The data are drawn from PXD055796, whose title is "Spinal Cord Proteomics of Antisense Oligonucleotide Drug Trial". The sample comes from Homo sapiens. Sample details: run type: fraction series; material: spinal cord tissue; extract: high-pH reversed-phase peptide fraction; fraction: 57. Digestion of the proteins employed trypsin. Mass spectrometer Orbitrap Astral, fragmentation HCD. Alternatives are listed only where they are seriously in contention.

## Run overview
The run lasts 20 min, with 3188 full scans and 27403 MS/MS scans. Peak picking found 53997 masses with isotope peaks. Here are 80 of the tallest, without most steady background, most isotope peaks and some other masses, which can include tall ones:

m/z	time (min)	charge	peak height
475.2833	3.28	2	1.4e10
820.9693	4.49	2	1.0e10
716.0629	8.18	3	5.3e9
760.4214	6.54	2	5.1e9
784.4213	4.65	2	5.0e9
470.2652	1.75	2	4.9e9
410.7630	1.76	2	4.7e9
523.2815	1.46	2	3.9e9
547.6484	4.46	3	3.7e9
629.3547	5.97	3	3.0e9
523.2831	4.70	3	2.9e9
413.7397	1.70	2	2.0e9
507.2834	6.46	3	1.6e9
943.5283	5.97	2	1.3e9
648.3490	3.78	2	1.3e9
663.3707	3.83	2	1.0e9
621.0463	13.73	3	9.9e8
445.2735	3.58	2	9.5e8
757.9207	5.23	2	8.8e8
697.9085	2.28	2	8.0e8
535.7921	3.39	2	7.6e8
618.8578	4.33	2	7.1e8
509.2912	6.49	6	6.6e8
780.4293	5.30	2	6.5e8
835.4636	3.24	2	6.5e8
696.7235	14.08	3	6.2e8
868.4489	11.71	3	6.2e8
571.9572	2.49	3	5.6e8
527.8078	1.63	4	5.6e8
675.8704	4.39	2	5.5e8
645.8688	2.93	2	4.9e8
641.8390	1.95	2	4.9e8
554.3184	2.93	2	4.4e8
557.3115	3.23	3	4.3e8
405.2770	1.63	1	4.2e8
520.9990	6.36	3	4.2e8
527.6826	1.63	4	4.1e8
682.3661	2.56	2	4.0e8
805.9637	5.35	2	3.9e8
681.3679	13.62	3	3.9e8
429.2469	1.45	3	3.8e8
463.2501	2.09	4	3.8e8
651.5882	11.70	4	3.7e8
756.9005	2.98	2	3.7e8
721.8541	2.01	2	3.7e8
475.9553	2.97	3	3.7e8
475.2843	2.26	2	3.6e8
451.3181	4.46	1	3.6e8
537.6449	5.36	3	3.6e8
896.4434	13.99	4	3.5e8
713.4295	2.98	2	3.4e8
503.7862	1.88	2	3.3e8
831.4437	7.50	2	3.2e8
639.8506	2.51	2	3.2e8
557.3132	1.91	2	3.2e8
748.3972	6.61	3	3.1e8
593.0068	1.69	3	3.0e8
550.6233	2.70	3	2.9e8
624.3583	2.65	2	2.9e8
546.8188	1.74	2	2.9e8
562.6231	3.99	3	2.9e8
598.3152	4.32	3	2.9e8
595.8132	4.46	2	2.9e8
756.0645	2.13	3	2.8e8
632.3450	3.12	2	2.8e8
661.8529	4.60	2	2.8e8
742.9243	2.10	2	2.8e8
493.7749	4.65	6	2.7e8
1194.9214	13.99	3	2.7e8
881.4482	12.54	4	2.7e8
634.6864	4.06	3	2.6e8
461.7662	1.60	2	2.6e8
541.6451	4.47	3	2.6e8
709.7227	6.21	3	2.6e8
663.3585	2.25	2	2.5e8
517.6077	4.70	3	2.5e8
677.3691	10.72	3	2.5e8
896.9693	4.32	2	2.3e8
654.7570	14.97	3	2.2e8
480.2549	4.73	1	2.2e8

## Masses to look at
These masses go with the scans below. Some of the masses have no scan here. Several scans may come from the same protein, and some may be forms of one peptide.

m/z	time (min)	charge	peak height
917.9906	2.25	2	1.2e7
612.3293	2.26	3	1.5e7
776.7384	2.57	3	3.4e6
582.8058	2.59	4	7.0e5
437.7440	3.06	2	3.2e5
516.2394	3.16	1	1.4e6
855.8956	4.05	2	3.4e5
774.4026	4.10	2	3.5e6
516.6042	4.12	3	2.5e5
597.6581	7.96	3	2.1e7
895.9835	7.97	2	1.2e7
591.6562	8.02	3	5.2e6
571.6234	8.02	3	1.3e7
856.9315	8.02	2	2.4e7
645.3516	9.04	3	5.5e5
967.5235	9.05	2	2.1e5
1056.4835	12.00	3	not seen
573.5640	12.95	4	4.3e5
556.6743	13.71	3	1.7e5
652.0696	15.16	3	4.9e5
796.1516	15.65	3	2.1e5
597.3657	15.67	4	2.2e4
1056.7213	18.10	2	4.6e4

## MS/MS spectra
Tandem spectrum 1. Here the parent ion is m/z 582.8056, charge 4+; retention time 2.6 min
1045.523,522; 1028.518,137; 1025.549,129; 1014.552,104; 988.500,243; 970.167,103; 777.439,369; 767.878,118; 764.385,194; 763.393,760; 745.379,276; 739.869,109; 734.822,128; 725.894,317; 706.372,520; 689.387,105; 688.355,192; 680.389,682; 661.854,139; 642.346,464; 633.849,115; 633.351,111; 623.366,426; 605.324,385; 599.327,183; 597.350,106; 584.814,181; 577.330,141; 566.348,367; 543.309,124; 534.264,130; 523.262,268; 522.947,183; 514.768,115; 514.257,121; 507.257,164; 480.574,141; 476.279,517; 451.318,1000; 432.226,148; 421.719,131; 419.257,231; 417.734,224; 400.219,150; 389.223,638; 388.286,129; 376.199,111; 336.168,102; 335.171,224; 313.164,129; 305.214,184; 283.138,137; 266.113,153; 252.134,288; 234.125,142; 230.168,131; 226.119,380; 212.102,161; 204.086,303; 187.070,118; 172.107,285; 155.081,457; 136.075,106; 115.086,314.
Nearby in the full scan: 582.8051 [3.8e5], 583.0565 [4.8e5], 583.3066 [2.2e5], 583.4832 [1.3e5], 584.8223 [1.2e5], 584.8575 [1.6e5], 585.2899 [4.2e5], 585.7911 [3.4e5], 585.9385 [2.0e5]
Best match: [+304.2071]-NGETGPQGPPGPTGPGGDK[+304.2071]
Conf.: 99%
Competing matches: nothing close
From: Collagen alpha-1(III) chain (COL3A1, P02461)
Explained peaks:
mz,ion
451.318,y1
566.348,y2
623.366,y3
680.389,y4
777.439,y5
389.223,y5++
417.734,y6++
642.346,y11++
419.257,b1
476.279,b2
605.324,b3
706.372,b4
763.393,b5
988.500,b7
1045.523,b8
1014.552,y8-H2O
584.814,y10-H2O++
633.351,y11-H2O++
661.854,y12-H2O++
725.894,y13-H2O++
688.355,b4-H2O
745.379,b5-H2O
577.330,a3
155.081,int. GP
187.070,int. GE
212.102,int. GPG
226.119,int. PQ
252.134,int. GPP
283.138,int. GPQ
507.257,int. PPGPTG
534.264,int. PQGPPG
305.214,tag ion
633.849,y11-H2O++ isotope

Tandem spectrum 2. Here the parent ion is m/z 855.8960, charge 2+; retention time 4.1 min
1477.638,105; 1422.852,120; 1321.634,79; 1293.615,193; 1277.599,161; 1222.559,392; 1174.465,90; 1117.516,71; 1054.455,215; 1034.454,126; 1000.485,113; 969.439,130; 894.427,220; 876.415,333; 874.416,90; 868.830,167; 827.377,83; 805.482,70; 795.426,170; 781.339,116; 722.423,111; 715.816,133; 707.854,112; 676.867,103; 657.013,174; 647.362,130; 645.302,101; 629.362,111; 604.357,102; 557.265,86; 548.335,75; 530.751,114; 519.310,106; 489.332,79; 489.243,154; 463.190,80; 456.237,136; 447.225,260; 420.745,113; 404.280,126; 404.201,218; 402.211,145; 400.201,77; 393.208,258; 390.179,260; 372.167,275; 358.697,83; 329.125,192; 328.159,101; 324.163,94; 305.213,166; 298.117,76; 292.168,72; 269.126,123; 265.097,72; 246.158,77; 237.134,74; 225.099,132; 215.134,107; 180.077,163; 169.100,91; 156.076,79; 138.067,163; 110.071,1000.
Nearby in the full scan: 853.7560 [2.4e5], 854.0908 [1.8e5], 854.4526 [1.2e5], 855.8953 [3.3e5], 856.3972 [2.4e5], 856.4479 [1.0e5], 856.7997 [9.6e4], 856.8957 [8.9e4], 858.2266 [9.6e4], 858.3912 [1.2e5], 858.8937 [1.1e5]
Best match: [+304.2071]-VDQC[+57.0215]SC[+57.0215]PAVHSF
Conf.: 99%
Competing matches: nothing close
From: Somatomedin-B and thrombospondin type-1 domain-containing protein (SBSPON, Q8IVN8)
Explained peaks:
mz,ion
390.179,y3
489.243,y4
404.280,b1
519.310,b2
647.362,b3
894.427,b5
1054.455,b6
1222.559,b8
1321.634,b9
372.167,y3-H2O
1174.465,y10-H2O
629.362,b3-H2O
876.415,b5-H2O
1293.615,a9
324.163,int. VHS
329.125,int. C[+57.0215]PA
110.071,immonium H
305.213,tag ion

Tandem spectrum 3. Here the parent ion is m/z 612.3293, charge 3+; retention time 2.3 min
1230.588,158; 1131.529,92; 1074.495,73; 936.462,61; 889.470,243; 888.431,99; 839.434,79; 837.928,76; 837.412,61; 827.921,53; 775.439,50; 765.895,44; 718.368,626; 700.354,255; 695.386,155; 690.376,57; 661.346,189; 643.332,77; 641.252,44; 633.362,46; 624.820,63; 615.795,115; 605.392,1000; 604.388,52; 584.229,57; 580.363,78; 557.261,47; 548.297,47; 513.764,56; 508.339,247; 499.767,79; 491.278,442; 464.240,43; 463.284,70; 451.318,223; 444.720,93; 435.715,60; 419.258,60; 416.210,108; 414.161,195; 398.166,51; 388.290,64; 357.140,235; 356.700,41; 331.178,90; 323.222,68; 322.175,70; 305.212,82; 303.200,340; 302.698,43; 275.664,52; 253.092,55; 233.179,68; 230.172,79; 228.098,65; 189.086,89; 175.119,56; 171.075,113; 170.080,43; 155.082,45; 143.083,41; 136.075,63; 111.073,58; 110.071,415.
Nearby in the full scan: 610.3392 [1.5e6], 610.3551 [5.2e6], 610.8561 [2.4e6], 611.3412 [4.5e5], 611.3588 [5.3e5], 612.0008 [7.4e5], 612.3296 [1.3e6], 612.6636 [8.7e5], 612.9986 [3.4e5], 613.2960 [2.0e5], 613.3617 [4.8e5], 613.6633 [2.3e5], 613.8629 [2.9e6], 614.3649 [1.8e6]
Best match: [+304.2071]-GEP[+15.9949]GGP[+15.9949]GADGVPGK[+304.2071]
Conf.: 75%
Competing matches: something unlisted - 25%
From: Collagen alpha-1(III) chain (COL3A1, P02461), if the peptide is right
Explained peaks:
mz,ion
451.318,y1
508.339,y2
605.392,y3
303.200,y3++
491.278,b2
661.346,b4
718.368,b5
888.431,b7
1074.495,b9
1131.529,b10
1230.588,b11
643.332,b4-H2O
700.354,b5-H2O
463.284,a2
690.376,a5
155.082,int. PG
171.075,int. P[+15.9949]G
228.098,int. P[+15.9949]GG
357.140,int. EP[+15.9949]GG
398.166,int. P[+15.9949]GGP[+15.9949]G
414.161,int. P[+15.9949]GADG
305.212,tag ion

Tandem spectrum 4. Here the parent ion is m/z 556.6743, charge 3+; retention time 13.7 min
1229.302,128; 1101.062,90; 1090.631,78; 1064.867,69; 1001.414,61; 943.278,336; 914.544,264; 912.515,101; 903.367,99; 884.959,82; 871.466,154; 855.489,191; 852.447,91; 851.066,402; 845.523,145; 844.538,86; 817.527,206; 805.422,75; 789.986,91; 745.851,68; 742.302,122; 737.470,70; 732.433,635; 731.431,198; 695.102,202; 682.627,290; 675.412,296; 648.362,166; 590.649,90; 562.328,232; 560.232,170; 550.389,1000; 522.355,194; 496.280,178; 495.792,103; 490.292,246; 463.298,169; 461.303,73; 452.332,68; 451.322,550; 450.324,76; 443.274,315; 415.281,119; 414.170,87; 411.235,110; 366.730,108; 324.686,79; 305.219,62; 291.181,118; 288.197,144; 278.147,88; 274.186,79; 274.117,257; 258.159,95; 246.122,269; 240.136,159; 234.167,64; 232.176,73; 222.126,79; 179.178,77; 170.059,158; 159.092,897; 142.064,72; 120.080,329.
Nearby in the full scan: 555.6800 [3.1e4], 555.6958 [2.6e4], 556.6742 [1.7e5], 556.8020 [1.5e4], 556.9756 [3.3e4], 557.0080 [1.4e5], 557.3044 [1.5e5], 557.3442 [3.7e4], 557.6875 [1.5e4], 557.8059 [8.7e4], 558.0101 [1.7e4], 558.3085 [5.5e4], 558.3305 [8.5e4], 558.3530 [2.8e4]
Best match: [+304.2071]-WALGISWVK[+304.2071]
Conf.: 99%
Competing matches: nothing close
From: Oligophrenin-1 (OPHN1, O60890)
Explained peaks:
mz,ion
451.322,y1
550.389,y2
562.328,b2
675.412,b3
732.433,b4
845.523,b5
914.544,b6-H2O
463.298,a1
817.527,a5
159.092,immonium W

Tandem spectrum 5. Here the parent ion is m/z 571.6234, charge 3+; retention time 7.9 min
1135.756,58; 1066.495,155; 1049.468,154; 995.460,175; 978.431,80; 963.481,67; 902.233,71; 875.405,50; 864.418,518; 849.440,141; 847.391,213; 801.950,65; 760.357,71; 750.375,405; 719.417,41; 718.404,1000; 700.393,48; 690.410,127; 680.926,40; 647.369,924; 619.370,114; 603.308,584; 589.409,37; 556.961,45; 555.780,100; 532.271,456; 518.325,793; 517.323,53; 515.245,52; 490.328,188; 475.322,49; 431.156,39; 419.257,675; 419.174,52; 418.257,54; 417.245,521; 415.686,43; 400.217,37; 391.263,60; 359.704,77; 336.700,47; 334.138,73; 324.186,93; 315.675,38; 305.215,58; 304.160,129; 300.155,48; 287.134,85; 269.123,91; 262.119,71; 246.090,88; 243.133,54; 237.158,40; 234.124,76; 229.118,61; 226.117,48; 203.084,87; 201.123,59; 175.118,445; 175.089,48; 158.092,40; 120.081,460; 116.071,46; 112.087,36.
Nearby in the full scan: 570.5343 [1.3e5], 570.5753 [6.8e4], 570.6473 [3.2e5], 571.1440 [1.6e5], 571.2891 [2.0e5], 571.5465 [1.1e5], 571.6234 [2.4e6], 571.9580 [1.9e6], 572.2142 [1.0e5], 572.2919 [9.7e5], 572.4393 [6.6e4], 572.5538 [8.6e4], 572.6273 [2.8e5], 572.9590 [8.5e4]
Best match: [+304.2071]-NVEAMNFADIER
Conf.: 99%
Competing matches: nothing close
From: Dihydrolipoyllysine-residue succinyltransferase component of 2-oxoglutarate dehydrogenase complex, mitochondrial (DLST, P36957)
Explained peaks:
mz,ion
175.118,y1
304.160,y2
417.245,y3
532.271,y4
603.308,y5
750.375,y6
864.418,y7
995.460,y8
1066.495,y9
419.257,b1
518.325,b2
647.369,b3
718.404,b4
849.440,b5
963.481,b6
158.092,y1-NH3
287.134,y2-NH3
400.217,y3-NH3
515.245,y4-NH3
847.391,y7-NH3
978.431,y8-NH3
1049.468,y9-NH3
700.393,b4-H2O
391.263,a1
490.328,a2
619.370,a3
690.410,a4
175.089,int. AM-CO
201.123,int. VE-CO
203.084,int. AM
229.118,int. VE
234.124,int. NF-CO
243.133,int. IE
246.090,int. MN
262.119,int. NF
300.155,int. VEA
334.138,int. FAD
112.087,immonium R-NH3
120.081,immonium F
305.215,tag ion

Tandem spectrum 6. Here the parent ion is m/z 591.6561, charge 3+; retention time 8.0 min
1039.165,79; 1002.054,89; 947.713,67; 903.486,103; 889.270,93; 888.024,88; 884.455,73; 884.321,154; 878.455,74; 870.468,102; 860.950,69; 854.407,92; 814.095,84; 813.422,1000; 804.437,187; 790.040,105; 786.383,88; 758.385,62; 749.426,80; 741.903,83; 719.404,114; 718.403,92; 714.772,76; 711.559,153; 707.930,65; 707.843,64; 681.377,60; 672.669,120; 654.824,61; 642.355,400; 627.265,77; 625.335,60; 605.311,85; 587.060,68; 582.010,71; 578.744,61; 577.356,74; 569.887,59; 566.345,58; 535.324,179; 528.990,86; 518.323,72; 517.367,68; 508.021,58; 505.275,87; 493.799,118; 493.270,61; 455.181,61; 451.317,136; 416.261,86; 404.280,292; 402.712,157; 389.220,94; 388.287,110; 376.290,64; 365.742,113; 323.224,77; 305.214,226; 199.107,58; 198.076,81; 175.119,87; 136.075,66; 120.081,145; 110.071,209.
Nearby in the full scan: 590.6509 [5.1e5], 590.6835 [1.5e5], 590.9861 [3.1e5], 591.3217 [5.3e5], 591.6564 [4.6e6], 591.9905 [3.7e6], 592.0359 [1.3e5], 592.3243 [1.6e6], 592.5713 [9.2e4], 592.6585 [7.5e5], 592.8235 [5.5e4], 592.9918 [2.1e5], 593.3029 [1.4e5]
Best match: [+304.2071]-VMET[-18.0106]GVIDPEIQR
Conf.: 60%
Competing matches: [+304.2071]-VME[-18.0106]TGVIDPEIQR - 25%
From: Contactin-associated protein 1 (CNTNAP1, P78357)
Explained peaks (first sequence):
mz,ion
175.119,y1
416.261,y3
642.355,y5
870.468,y7
404.280,b1
535.324,b2
903.486,b6
625.335,y5-NH3
505.275,y9-NH3++
376.290,a1
305.214,tag ion

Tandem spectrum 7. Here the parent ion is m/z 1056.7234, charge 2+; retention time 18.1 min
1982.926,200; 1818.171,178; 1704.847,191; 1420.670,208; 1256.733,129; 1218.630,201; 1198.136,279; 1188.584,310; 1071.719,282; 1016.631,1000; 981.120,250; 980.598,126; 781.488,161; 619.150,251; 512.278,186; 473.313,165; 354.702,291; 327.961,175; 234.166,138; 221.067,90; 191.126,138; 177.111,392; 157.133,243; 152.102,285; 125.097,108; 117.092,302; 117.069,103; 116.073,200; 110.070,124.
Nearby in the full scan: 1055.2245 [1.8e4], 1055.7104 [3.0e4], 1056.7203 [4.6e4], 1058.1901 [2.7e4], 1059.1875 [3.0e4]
Best match: not identified

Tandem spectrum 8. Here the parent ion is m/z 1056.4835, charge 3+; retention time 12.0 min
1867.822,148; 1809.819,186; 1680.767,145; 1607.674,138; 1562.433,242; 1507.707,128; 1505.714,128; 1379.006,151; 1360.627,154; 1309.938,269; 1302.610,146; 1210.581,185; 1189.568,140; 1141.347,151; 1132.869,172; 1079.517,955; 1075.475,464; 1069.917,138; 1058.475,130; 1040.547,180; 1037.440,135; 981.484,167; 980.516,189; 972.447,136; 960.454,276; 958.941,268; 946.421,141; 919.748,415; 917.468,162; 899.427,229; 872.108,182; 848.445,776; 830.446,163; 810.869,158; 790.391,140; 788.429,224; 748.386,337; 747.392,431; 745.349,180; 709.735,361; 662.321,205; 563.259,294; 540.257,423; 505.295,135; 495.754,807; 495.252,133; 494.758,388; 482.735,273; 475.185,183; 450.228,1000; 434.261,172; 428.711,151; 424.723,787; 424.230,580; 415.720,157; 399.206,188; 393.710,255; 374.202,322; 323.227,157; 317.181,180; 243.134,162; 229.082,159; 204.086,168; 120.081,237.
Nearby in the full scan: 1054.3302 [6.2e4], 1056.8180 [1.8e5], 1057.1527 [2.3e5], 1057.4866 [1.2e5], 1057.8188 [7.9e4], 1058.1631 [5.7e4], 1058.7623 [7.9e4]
Best match: [+304.2071]-EAQNTC[+57.0215]AMLTTFNEIDM[+15.9949]SNIQEMR
Conf.: 85%
Competing matches: [+304.2071]-EAQNTC[+57.0215]AM[+15.9949]LTTFNEIDMSNIQEMR - 5%
From: Dihydrolipoyllysine-residue succinyltransferase component of 2-oxoglutarate dehydrogenase complex, mitochondrial (DLST, P36957)
Explained peaks (first sequence):
mz,ion
563.259,y4
790.391,y6
434.261,b1
505.295,b2
747.392,b4
848.445,b5
1079.517,b7
960.454,y8-CH4SO
830.446,b5-H2O
1507.707,b11-H2O
120.081,immonium F

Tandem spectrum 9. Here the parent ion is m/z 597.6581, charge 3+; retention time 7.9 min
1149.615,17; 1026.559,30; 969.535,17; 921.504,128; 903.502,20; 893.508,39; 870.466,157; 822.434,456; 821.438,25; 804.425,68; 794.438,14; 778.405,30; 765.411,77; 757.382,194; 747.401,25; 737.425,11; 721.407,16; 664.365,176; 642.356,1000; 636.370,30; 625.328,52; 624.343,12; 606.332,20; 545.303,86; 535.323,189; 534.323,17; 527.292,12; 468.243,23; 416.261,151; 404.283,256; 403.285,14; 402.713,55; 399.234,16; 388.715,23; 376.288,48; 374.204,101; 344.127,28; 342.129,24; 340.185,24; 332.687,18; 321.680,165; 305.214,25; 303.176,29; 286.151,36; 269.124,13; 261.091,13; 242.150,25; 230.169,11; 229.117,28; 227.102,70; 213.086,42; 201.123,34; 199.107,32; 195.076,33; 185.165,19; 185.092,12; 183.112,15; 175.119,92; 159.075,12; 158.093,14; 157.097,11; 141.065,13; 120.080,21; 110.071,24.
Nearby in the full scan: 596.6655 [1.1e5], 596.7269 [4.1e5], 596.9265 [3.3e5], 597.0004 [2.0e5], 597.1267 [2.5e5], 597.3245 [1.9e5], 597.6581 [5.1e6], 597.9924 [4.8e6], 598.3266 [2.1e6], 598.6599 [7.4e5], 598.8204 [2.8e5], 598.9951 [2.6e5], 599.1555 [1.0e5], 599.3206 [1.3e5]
Best match: [+304.2071]-VMETGVIDPEIQR
Conf.: 99%
Competing matches: nothing close
From: Contactin-associated protein 1 (CNTNAP1, P78357)
Explained peaks:
mz,ion
175.119,y1
303.176,y2
416.261,y3
545.303,y4
642.356,y5
321.680,y5++
757.382,y6
870.466,y7
969.535,y8
1026.559,y9
404.283,b1
535.323,b2
664.365,b3
765.411,b4
822.434,b5
921.504,b6
1149.615,b8
158.093,y1-NH3
286.151,y2-NH3
399.234,y3-NH3
527.292,y4-H2O
624.343,y5-H2O
625.328,y5-NH3
747.401,b4-H2O
804.425,b5-H2O
376.288,a1
636.370,a3
794.438,a5
893.508,a6
141.065,int. TG-H2O
157.097,int. GV
159.075,int. TG
185.092,int. DP-CO
199.107,int. PE-CO
201.123,int. ID-CO
213.086,int. DP
227.102,int. PE
229.117,int. ID
242.150,int. IQ
261.091,int. ME
340.185,int. PEI
342.129,int. DPE
468.243,int. PEIQ
305.214,tag ion

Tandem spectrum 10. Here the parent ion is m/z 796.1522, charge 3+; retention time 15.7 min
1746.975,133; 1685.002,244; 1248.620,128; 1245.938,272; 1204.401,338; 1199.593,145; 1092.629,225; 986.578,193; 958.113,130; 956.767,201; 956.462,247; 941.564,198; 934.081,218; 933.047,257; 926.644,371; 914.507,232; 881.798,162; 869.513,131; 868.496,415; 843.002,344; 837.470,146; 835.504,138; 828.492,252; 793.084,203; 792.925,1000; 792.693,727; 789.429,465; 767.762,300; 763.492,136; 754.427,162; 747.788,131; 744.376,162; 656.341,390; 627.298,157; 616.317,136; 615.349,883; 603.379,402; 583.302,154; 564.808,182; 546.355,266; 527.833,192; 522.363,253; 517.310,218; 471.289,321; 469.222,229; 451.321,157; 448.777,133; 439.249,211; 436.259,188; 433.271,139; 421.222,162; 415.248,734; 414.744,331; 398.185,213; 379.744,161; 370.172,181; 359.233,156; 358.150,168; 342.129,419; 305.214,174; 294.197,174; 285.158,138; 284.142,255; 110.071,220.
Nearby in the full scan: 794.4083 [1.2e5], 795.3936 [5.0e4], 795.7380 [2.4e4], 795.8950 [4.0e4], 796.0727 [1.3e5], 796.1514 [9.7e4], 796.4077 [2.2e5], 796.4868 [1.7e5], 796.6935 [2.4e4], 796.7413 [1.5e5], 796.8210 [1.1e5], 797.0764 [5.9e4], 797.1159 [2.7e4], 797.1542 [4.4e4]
Best match: [+304.2071]-GALGPQLLLNWGVQIAK[+304.2071]
Conf.: 90%
Competing matches: nothing close
From: Receptor tyrosine-protein kinase erbB-3 (ERBB3, P21860)
Explained peaks:
mz,ion
451.321,y1
522.363,y2
763.492,y4
433.271,b2
546.355,b3
603.379,b4
828.492,b6
941.564,b7
835.504,y12-NH3++
305.214,tag ion

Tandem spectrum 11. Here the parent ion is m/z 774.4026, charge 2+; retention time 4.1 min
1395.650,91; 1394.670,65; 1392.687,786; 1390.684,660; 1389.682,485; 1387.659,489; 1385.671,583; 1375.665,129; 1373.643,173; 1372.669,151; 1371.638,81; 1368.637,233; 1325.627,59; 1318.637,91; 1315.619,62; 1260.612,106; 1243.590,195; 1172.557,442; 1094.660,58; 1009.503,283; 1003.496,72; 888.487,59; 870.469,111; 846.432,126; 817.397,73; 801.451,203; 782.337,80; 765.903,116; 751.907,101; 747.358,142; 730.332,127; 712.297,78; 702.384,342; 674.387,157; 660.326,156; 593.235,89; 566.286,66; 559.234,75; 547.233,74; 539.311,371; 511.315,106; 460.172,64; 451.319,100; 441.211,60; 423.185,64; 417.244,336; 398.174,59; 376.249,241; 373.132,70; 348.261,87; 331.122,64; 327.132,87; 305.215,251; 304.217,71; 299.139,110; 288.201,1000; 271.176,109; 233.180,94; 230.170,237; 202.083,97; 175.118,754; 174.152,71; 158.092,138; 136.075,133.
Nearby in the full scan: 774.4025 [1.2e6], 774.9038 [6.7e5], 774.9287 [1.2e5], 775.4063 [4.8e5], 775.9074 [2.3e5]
Best match: [+304.2071]-AYYVSNEELR
Conf.: 99%
Competing matches: nothing close
From: Elongation factor 1-gamma (EEF1G, P26641)
Explained peaks:
mz,ion
175.118,y1
288.201,y2
417.244,y3
660.326,y5
747.358,y6
846.432,y7
1009.503,y8
1172.557,y9
376.249,b1
539.311,b2
702.384,b3
801.451,b4
888.487,b5
1260.612,b8
158.092,y1-NH3
271.176,y2-NH3
730.332,y6-NH3
870.469,b5-H2O
1243.590,b8-NH3
348.261,a1
511.315,a2
674.387,a3
765.903,precursor-NH3++
202.083,int. SN
299.139,int. YY-CO
327.132,int. YY
331.122,int. SNE
373.132,int. NEE
136.075,immonium Y
305.215,tag ion

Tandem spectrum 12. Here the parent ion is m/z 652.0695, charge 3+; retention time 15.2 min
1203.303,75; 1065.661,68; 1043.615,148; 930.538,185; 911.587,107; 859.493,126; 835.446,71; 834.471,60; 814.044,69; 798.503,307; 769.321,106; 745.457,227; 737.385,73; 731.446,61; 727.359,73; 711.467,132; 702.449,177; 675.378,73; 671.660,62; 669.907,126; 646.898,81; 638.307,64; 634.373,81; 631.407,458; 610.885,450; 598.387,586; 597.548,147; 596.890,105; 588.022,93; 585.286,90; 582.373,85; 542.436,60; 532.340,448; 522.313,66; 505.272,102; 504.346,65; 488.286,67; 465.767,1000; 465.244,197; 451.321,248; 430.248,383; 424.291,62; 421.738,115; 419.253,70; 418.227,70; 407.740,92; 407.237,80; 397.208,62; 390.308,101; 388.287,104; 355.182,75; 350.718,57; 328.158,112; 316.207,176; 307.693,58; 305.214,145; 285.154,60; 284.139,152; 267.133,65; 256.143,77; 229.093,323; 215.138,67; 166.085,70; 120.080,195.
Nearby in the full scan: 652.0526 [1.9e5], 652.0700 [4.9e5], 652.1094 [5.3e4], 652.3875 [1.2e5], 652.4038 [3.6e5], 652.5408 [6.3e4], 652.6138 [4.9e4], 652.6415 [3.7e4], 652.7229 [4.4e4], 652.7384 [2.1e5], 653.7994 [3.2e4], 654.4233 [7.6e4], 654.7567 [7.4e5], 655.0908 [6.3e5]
Best match: [+304.2071]-NLVNNALLSIFK[+304.2071]
Conf.: 99%
Competing matches: nothing close
From: Apoptosis inhibitor 5 (API5, Q9BZZ5)
Explained peaks:
mz,ion
451.321,y1
598.387,y2
711.467,y3
798.503,y4
911.587,y5
419.253,b1
532.340,b2
631.407,b3
745.457,b4
859.493,b5
930.538,b6
1043.615,b7
504.346,a2
328.158,int. VNN
120.080,immonium F
305.214,tag ion

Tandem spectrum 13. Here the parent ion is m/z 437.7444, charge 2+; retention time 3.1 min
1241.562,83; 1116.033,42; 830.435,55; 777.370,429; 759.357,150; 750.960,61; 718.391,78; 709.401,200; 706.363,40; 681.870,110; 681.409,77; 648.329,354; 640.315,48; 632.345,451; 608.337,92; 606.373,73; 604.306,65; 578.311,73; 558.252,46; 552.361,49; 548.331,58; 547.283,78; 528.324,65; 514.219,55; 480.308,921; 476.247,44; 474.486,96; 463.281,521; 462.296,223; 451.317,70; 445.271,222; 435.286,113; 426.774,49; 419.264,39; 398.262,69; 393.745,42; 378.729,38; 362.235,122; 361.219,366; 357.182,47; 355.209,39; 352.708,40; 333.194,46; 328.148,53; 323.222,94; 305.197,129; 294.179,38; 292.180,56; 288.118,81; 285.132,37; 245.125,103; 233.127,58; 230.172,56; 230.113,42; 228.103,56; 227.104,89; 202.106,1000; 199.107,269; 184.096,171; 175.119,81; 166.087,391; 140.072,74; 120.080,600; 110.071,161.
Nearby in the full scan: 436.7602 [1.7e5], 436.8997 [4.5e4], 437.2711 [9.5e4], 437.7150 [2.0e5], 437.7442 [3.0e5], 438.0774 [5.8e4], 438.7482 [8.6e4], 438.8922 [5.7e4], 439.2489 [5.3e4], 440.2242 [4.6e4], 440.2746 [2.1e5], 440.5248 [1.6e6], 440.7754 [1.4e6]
Best match: not identified

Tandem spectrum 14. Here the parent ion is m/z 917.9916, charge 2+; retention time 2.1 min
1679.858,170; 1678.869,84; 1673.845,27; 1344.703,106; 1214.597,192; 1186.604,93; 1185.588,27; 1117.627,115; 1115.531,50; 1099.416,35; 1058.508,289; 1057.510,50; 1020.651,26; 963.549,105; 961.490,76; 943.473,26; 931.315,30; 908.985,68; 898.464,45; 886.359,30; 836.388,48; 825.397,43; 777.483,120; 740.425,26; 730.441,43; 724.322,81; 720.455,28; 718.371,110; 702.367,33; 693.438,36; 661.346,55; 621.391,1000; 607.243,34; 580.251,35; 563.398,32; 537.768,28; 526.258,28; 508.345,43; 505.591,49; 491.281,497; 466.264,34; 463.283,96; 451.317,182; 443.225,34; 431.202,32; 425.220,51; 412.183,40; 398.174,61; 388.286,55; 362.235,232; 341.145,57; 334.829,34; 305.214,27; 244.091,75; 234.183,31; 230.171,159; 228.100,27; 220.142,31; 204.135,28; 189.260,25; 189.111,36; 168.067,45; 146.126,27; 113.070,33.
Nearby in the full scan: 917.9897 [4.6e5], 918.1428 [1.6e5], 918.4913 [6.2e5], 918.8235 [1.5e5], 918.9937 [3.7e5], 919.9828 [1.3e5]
Best match: [+304.2071]-GEP[+15.9949]GGPGADGVP[+15.9949]GK[+304.2071]
Conf.: 75%
Competing matches: something unlisted - 25%
From: Collagen alpha-1(III) chain (COL3A1, P02461), if the peptide is right
Explained peaks:
mz,ion
451.317,y1
508.345,y2
621.391,y3
720.455,y4
777.483,y5
963.549,y7
1117.627,y9
1344.703,y12
362.235,b1
491.281,b2
661.346,b4
718.371,b5
943.473,b8
1058.508,b9
1115.531,b10
1214.597,b11
463.283,a2
1186.604,a11
908.985,precursor-H2O++
228.100,int. P[+15.9949]GG
244.091,int. GAD
341.145,int. PGAD
305.214,tag ion

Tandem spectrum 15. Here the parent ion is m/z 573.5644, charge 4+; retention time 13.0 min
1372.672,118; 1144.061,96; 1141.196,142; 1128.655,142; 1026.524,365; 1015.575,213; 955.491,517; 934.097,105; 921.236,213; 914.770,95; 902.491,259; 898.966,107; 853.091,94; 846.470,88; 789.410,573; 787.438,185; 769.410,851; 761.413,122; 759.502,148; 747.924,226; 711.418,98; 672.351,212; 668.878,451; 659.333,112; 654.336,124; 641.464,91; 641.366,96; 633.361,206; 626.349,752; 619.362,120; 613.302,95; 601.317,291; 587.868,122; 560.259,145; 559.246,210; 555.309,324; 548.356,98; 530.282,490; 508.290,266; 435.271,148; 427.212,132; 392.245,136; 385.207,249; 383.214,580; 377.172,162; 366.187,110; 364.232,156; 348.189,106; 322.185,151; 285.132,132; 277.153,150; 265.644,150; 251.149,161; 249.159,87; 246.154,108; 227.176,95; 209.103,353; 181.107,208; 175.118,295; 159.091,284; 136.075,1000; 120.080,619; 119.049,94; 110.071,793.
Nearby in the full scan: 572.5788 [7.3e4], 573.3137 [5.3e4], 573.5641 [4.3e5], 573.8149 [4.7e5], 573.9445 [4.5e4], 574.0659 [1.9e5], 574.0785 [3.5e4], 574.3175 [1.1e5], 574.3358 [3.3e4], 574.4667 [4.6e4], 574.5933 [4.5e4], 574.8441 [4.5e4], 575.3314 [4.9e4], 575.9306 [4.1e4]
Best match: [+304.2071]-SYAYLLLHAWPAAFHAR
Conf.: 99%
Competing matches: nothing close
From: Alpha-1,2-mannosyltransferase ALG9 (ALG9, Q9H6U8)
Explained peaks:
mz,ion
175.118,y1
246.154,y2
383.214,y3
530.282,y4
265.644,y4++
601.317,y5
672.351,y6
769.410,y7
385.207,y7++
955.491,y8
1026.524,y9
392.245,b1
555.309,b2
626.349,b3
789.410,b4
902.491,b5
1015.575,b6
1128.655,b7
633.361,b8++
668.878,b9++
366.187,y3-NH3
761.413,a4
181.107,int. HA-CO
209.103,int. HA
227.176,int. LL
249.159,int. YL-CO
251.149,int. LH
277.153,int. YL
285.132,int. FH
322.185,int. LHA
348.189,int. AYL
364.232,int. LLH
435.271,int. LLHA
110.071,immonium H
120.080,immonium F
136.075,immonium Y
159.091,immonium W

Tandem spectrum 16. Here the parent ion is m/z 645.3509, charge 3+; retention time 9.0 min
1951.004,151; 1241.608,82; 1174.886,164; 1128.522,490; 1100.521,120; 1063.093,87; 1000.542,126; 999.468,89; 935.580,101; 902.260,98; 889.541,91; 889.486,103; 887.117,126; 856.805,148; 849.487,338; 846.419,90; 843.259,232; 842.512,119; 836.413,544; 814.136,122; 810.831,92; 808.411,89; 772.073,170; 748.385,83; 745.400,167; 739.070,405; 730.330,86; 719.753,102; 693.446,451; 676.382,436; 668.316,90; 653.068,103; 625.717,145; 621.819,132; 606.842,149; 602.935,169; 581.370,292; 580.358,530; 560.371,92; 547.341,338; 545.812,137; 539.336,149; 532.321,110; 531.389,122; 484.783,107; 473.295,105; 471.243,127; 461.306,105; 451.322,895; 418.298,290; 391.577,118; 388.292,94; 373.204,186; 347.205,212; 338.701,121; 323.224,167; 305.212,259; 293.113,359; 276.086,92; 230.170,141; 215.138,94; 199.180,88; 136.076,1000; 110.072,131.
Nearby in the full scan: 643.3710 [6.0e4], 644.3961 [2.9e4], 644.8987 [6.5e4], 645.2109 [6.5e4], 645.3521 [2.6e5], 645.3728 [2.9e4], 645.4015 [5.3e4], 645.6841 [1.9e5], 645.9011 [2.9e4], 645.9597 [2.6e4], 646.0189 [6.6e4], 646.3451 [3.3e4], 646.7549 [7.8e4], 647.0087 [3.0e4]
Best match: [+304.2071]-LEEC[+57.0215]YEIIEK[+304.2071]
Conf.: 99%
Competing matches: nothing close
From: Phospholipid-transporting ATPase IB (ATP8A2, Q9NTI2)
Explained peaks:
mz,ion
451.322,y1
580.358,y2
693.446,y3
935.580,y5
418.298,b1
547.341,b2
676.382,b3
836.413,b4
999.468,b5
1128.522,b6
1241.608,b7
1100.521,a6
293.113,int. YE
136.076,immonium Y
305.212,tag ion

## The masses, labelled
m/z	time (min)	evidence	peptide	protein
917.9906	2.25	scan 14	[+304.2071]-GEP[+15.9949]GGPGADGVP[+15.9949]GK[+304.2071] (uncertain)	COL3A1, if the peptide is right
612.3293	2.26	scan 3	[+304.2071]-GEP[+15.9949]GGP[+15.9949]GADGVPGK[+304.2071] (uncertain)	COL3A1, if the peptide is right
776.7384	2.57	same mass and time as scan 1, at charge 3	[+304.2071]-NGETGPQGPPGPTGPGGDK[+304.2071]	COL3A1
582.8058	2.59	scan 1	[+304.2071]-NGETGPQGPPGPTGPGGDK[+304.2071]	COL3A1
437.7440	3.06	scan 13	not assigned	-
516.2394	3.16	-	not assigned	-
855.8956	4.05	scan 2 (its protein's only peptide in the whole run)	[+304.2071]-VDQC[+57.0215]SC[+57.0215]PAVHSF	SBSPON (rests on one peptide)
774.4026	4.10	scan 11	[+304.2071]-AYYVSNEELR	EEF1G
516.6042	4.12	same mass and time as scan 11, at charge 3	[+304.2071]-AYYVSNEELR	EEF1G
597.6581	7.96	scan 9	[+304.2071]-VMETGVIDPEIQR	CNTNAP1
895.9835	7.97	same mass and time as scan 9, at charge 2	[+304.2071]-VMETGVIDPEIQR	CNTNAP1
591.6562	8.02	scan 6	[+304.2071]-VMET[-18.0106]GVIDPEIQR (site uncertain)	CNTNAP1
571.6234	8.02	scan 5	[+304.2071]-NVEAMNFADIER	DLST
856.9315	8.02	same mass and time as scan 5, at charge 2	[+304.2071]-NVEAMNFADIER	DLST
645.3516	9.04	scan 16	[+304.2071]-LEEC[+57.0215]YEIIEK[+304.2071]	ATP8A2
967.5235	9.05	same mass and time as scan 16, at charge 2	[+304.2071]-LEEC[+57.0215]YEIIEK[+304.2071]	ATP8A2
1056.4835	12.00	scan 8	[+304.2071]-EAQNTC[+57.0215]AMLTTFNEIDM[+15.9949]SNIQEMR (site uncertain)	DLST
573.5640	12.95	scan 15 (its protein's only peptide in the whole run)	[+304.2071]-SYAYLLLHAWPAAFHAR	ALG9 (rests on one peptide)
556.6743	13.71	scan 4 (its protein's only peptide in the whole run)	[+304.2071]-WALGISWVK[+304.2071]	OPHN1 (rests on one peptide)
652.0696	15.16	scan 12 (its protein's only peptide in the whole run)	[+304.2071]-NLVNNALLSIFK[+304.2071]	API5 (rests on one peptide)
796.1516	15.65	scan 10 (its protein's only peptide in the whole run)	[+304.2071]-GALGPQLLLNWGVQIAK[+304.2071]	ERBB3 (rests on one peptide)
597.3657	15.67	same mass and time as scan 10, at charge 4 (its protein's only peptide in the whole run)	[+304.2071]-GALGPQLLLNWGVQIAK[+304.2071]	ERBB3 (rests on one peptide)
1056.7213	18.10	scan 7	not assigned	-

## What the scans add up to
- Scans 5 and 8: 2 peptides of Dihydrolipoyllysine-residue succinyltransferase component of 2-oxoglutarate dehydrogenase complex, mitochondrial (DLST, P36957). These scans cover residues 240-263 and 334-345 of its 453 residues.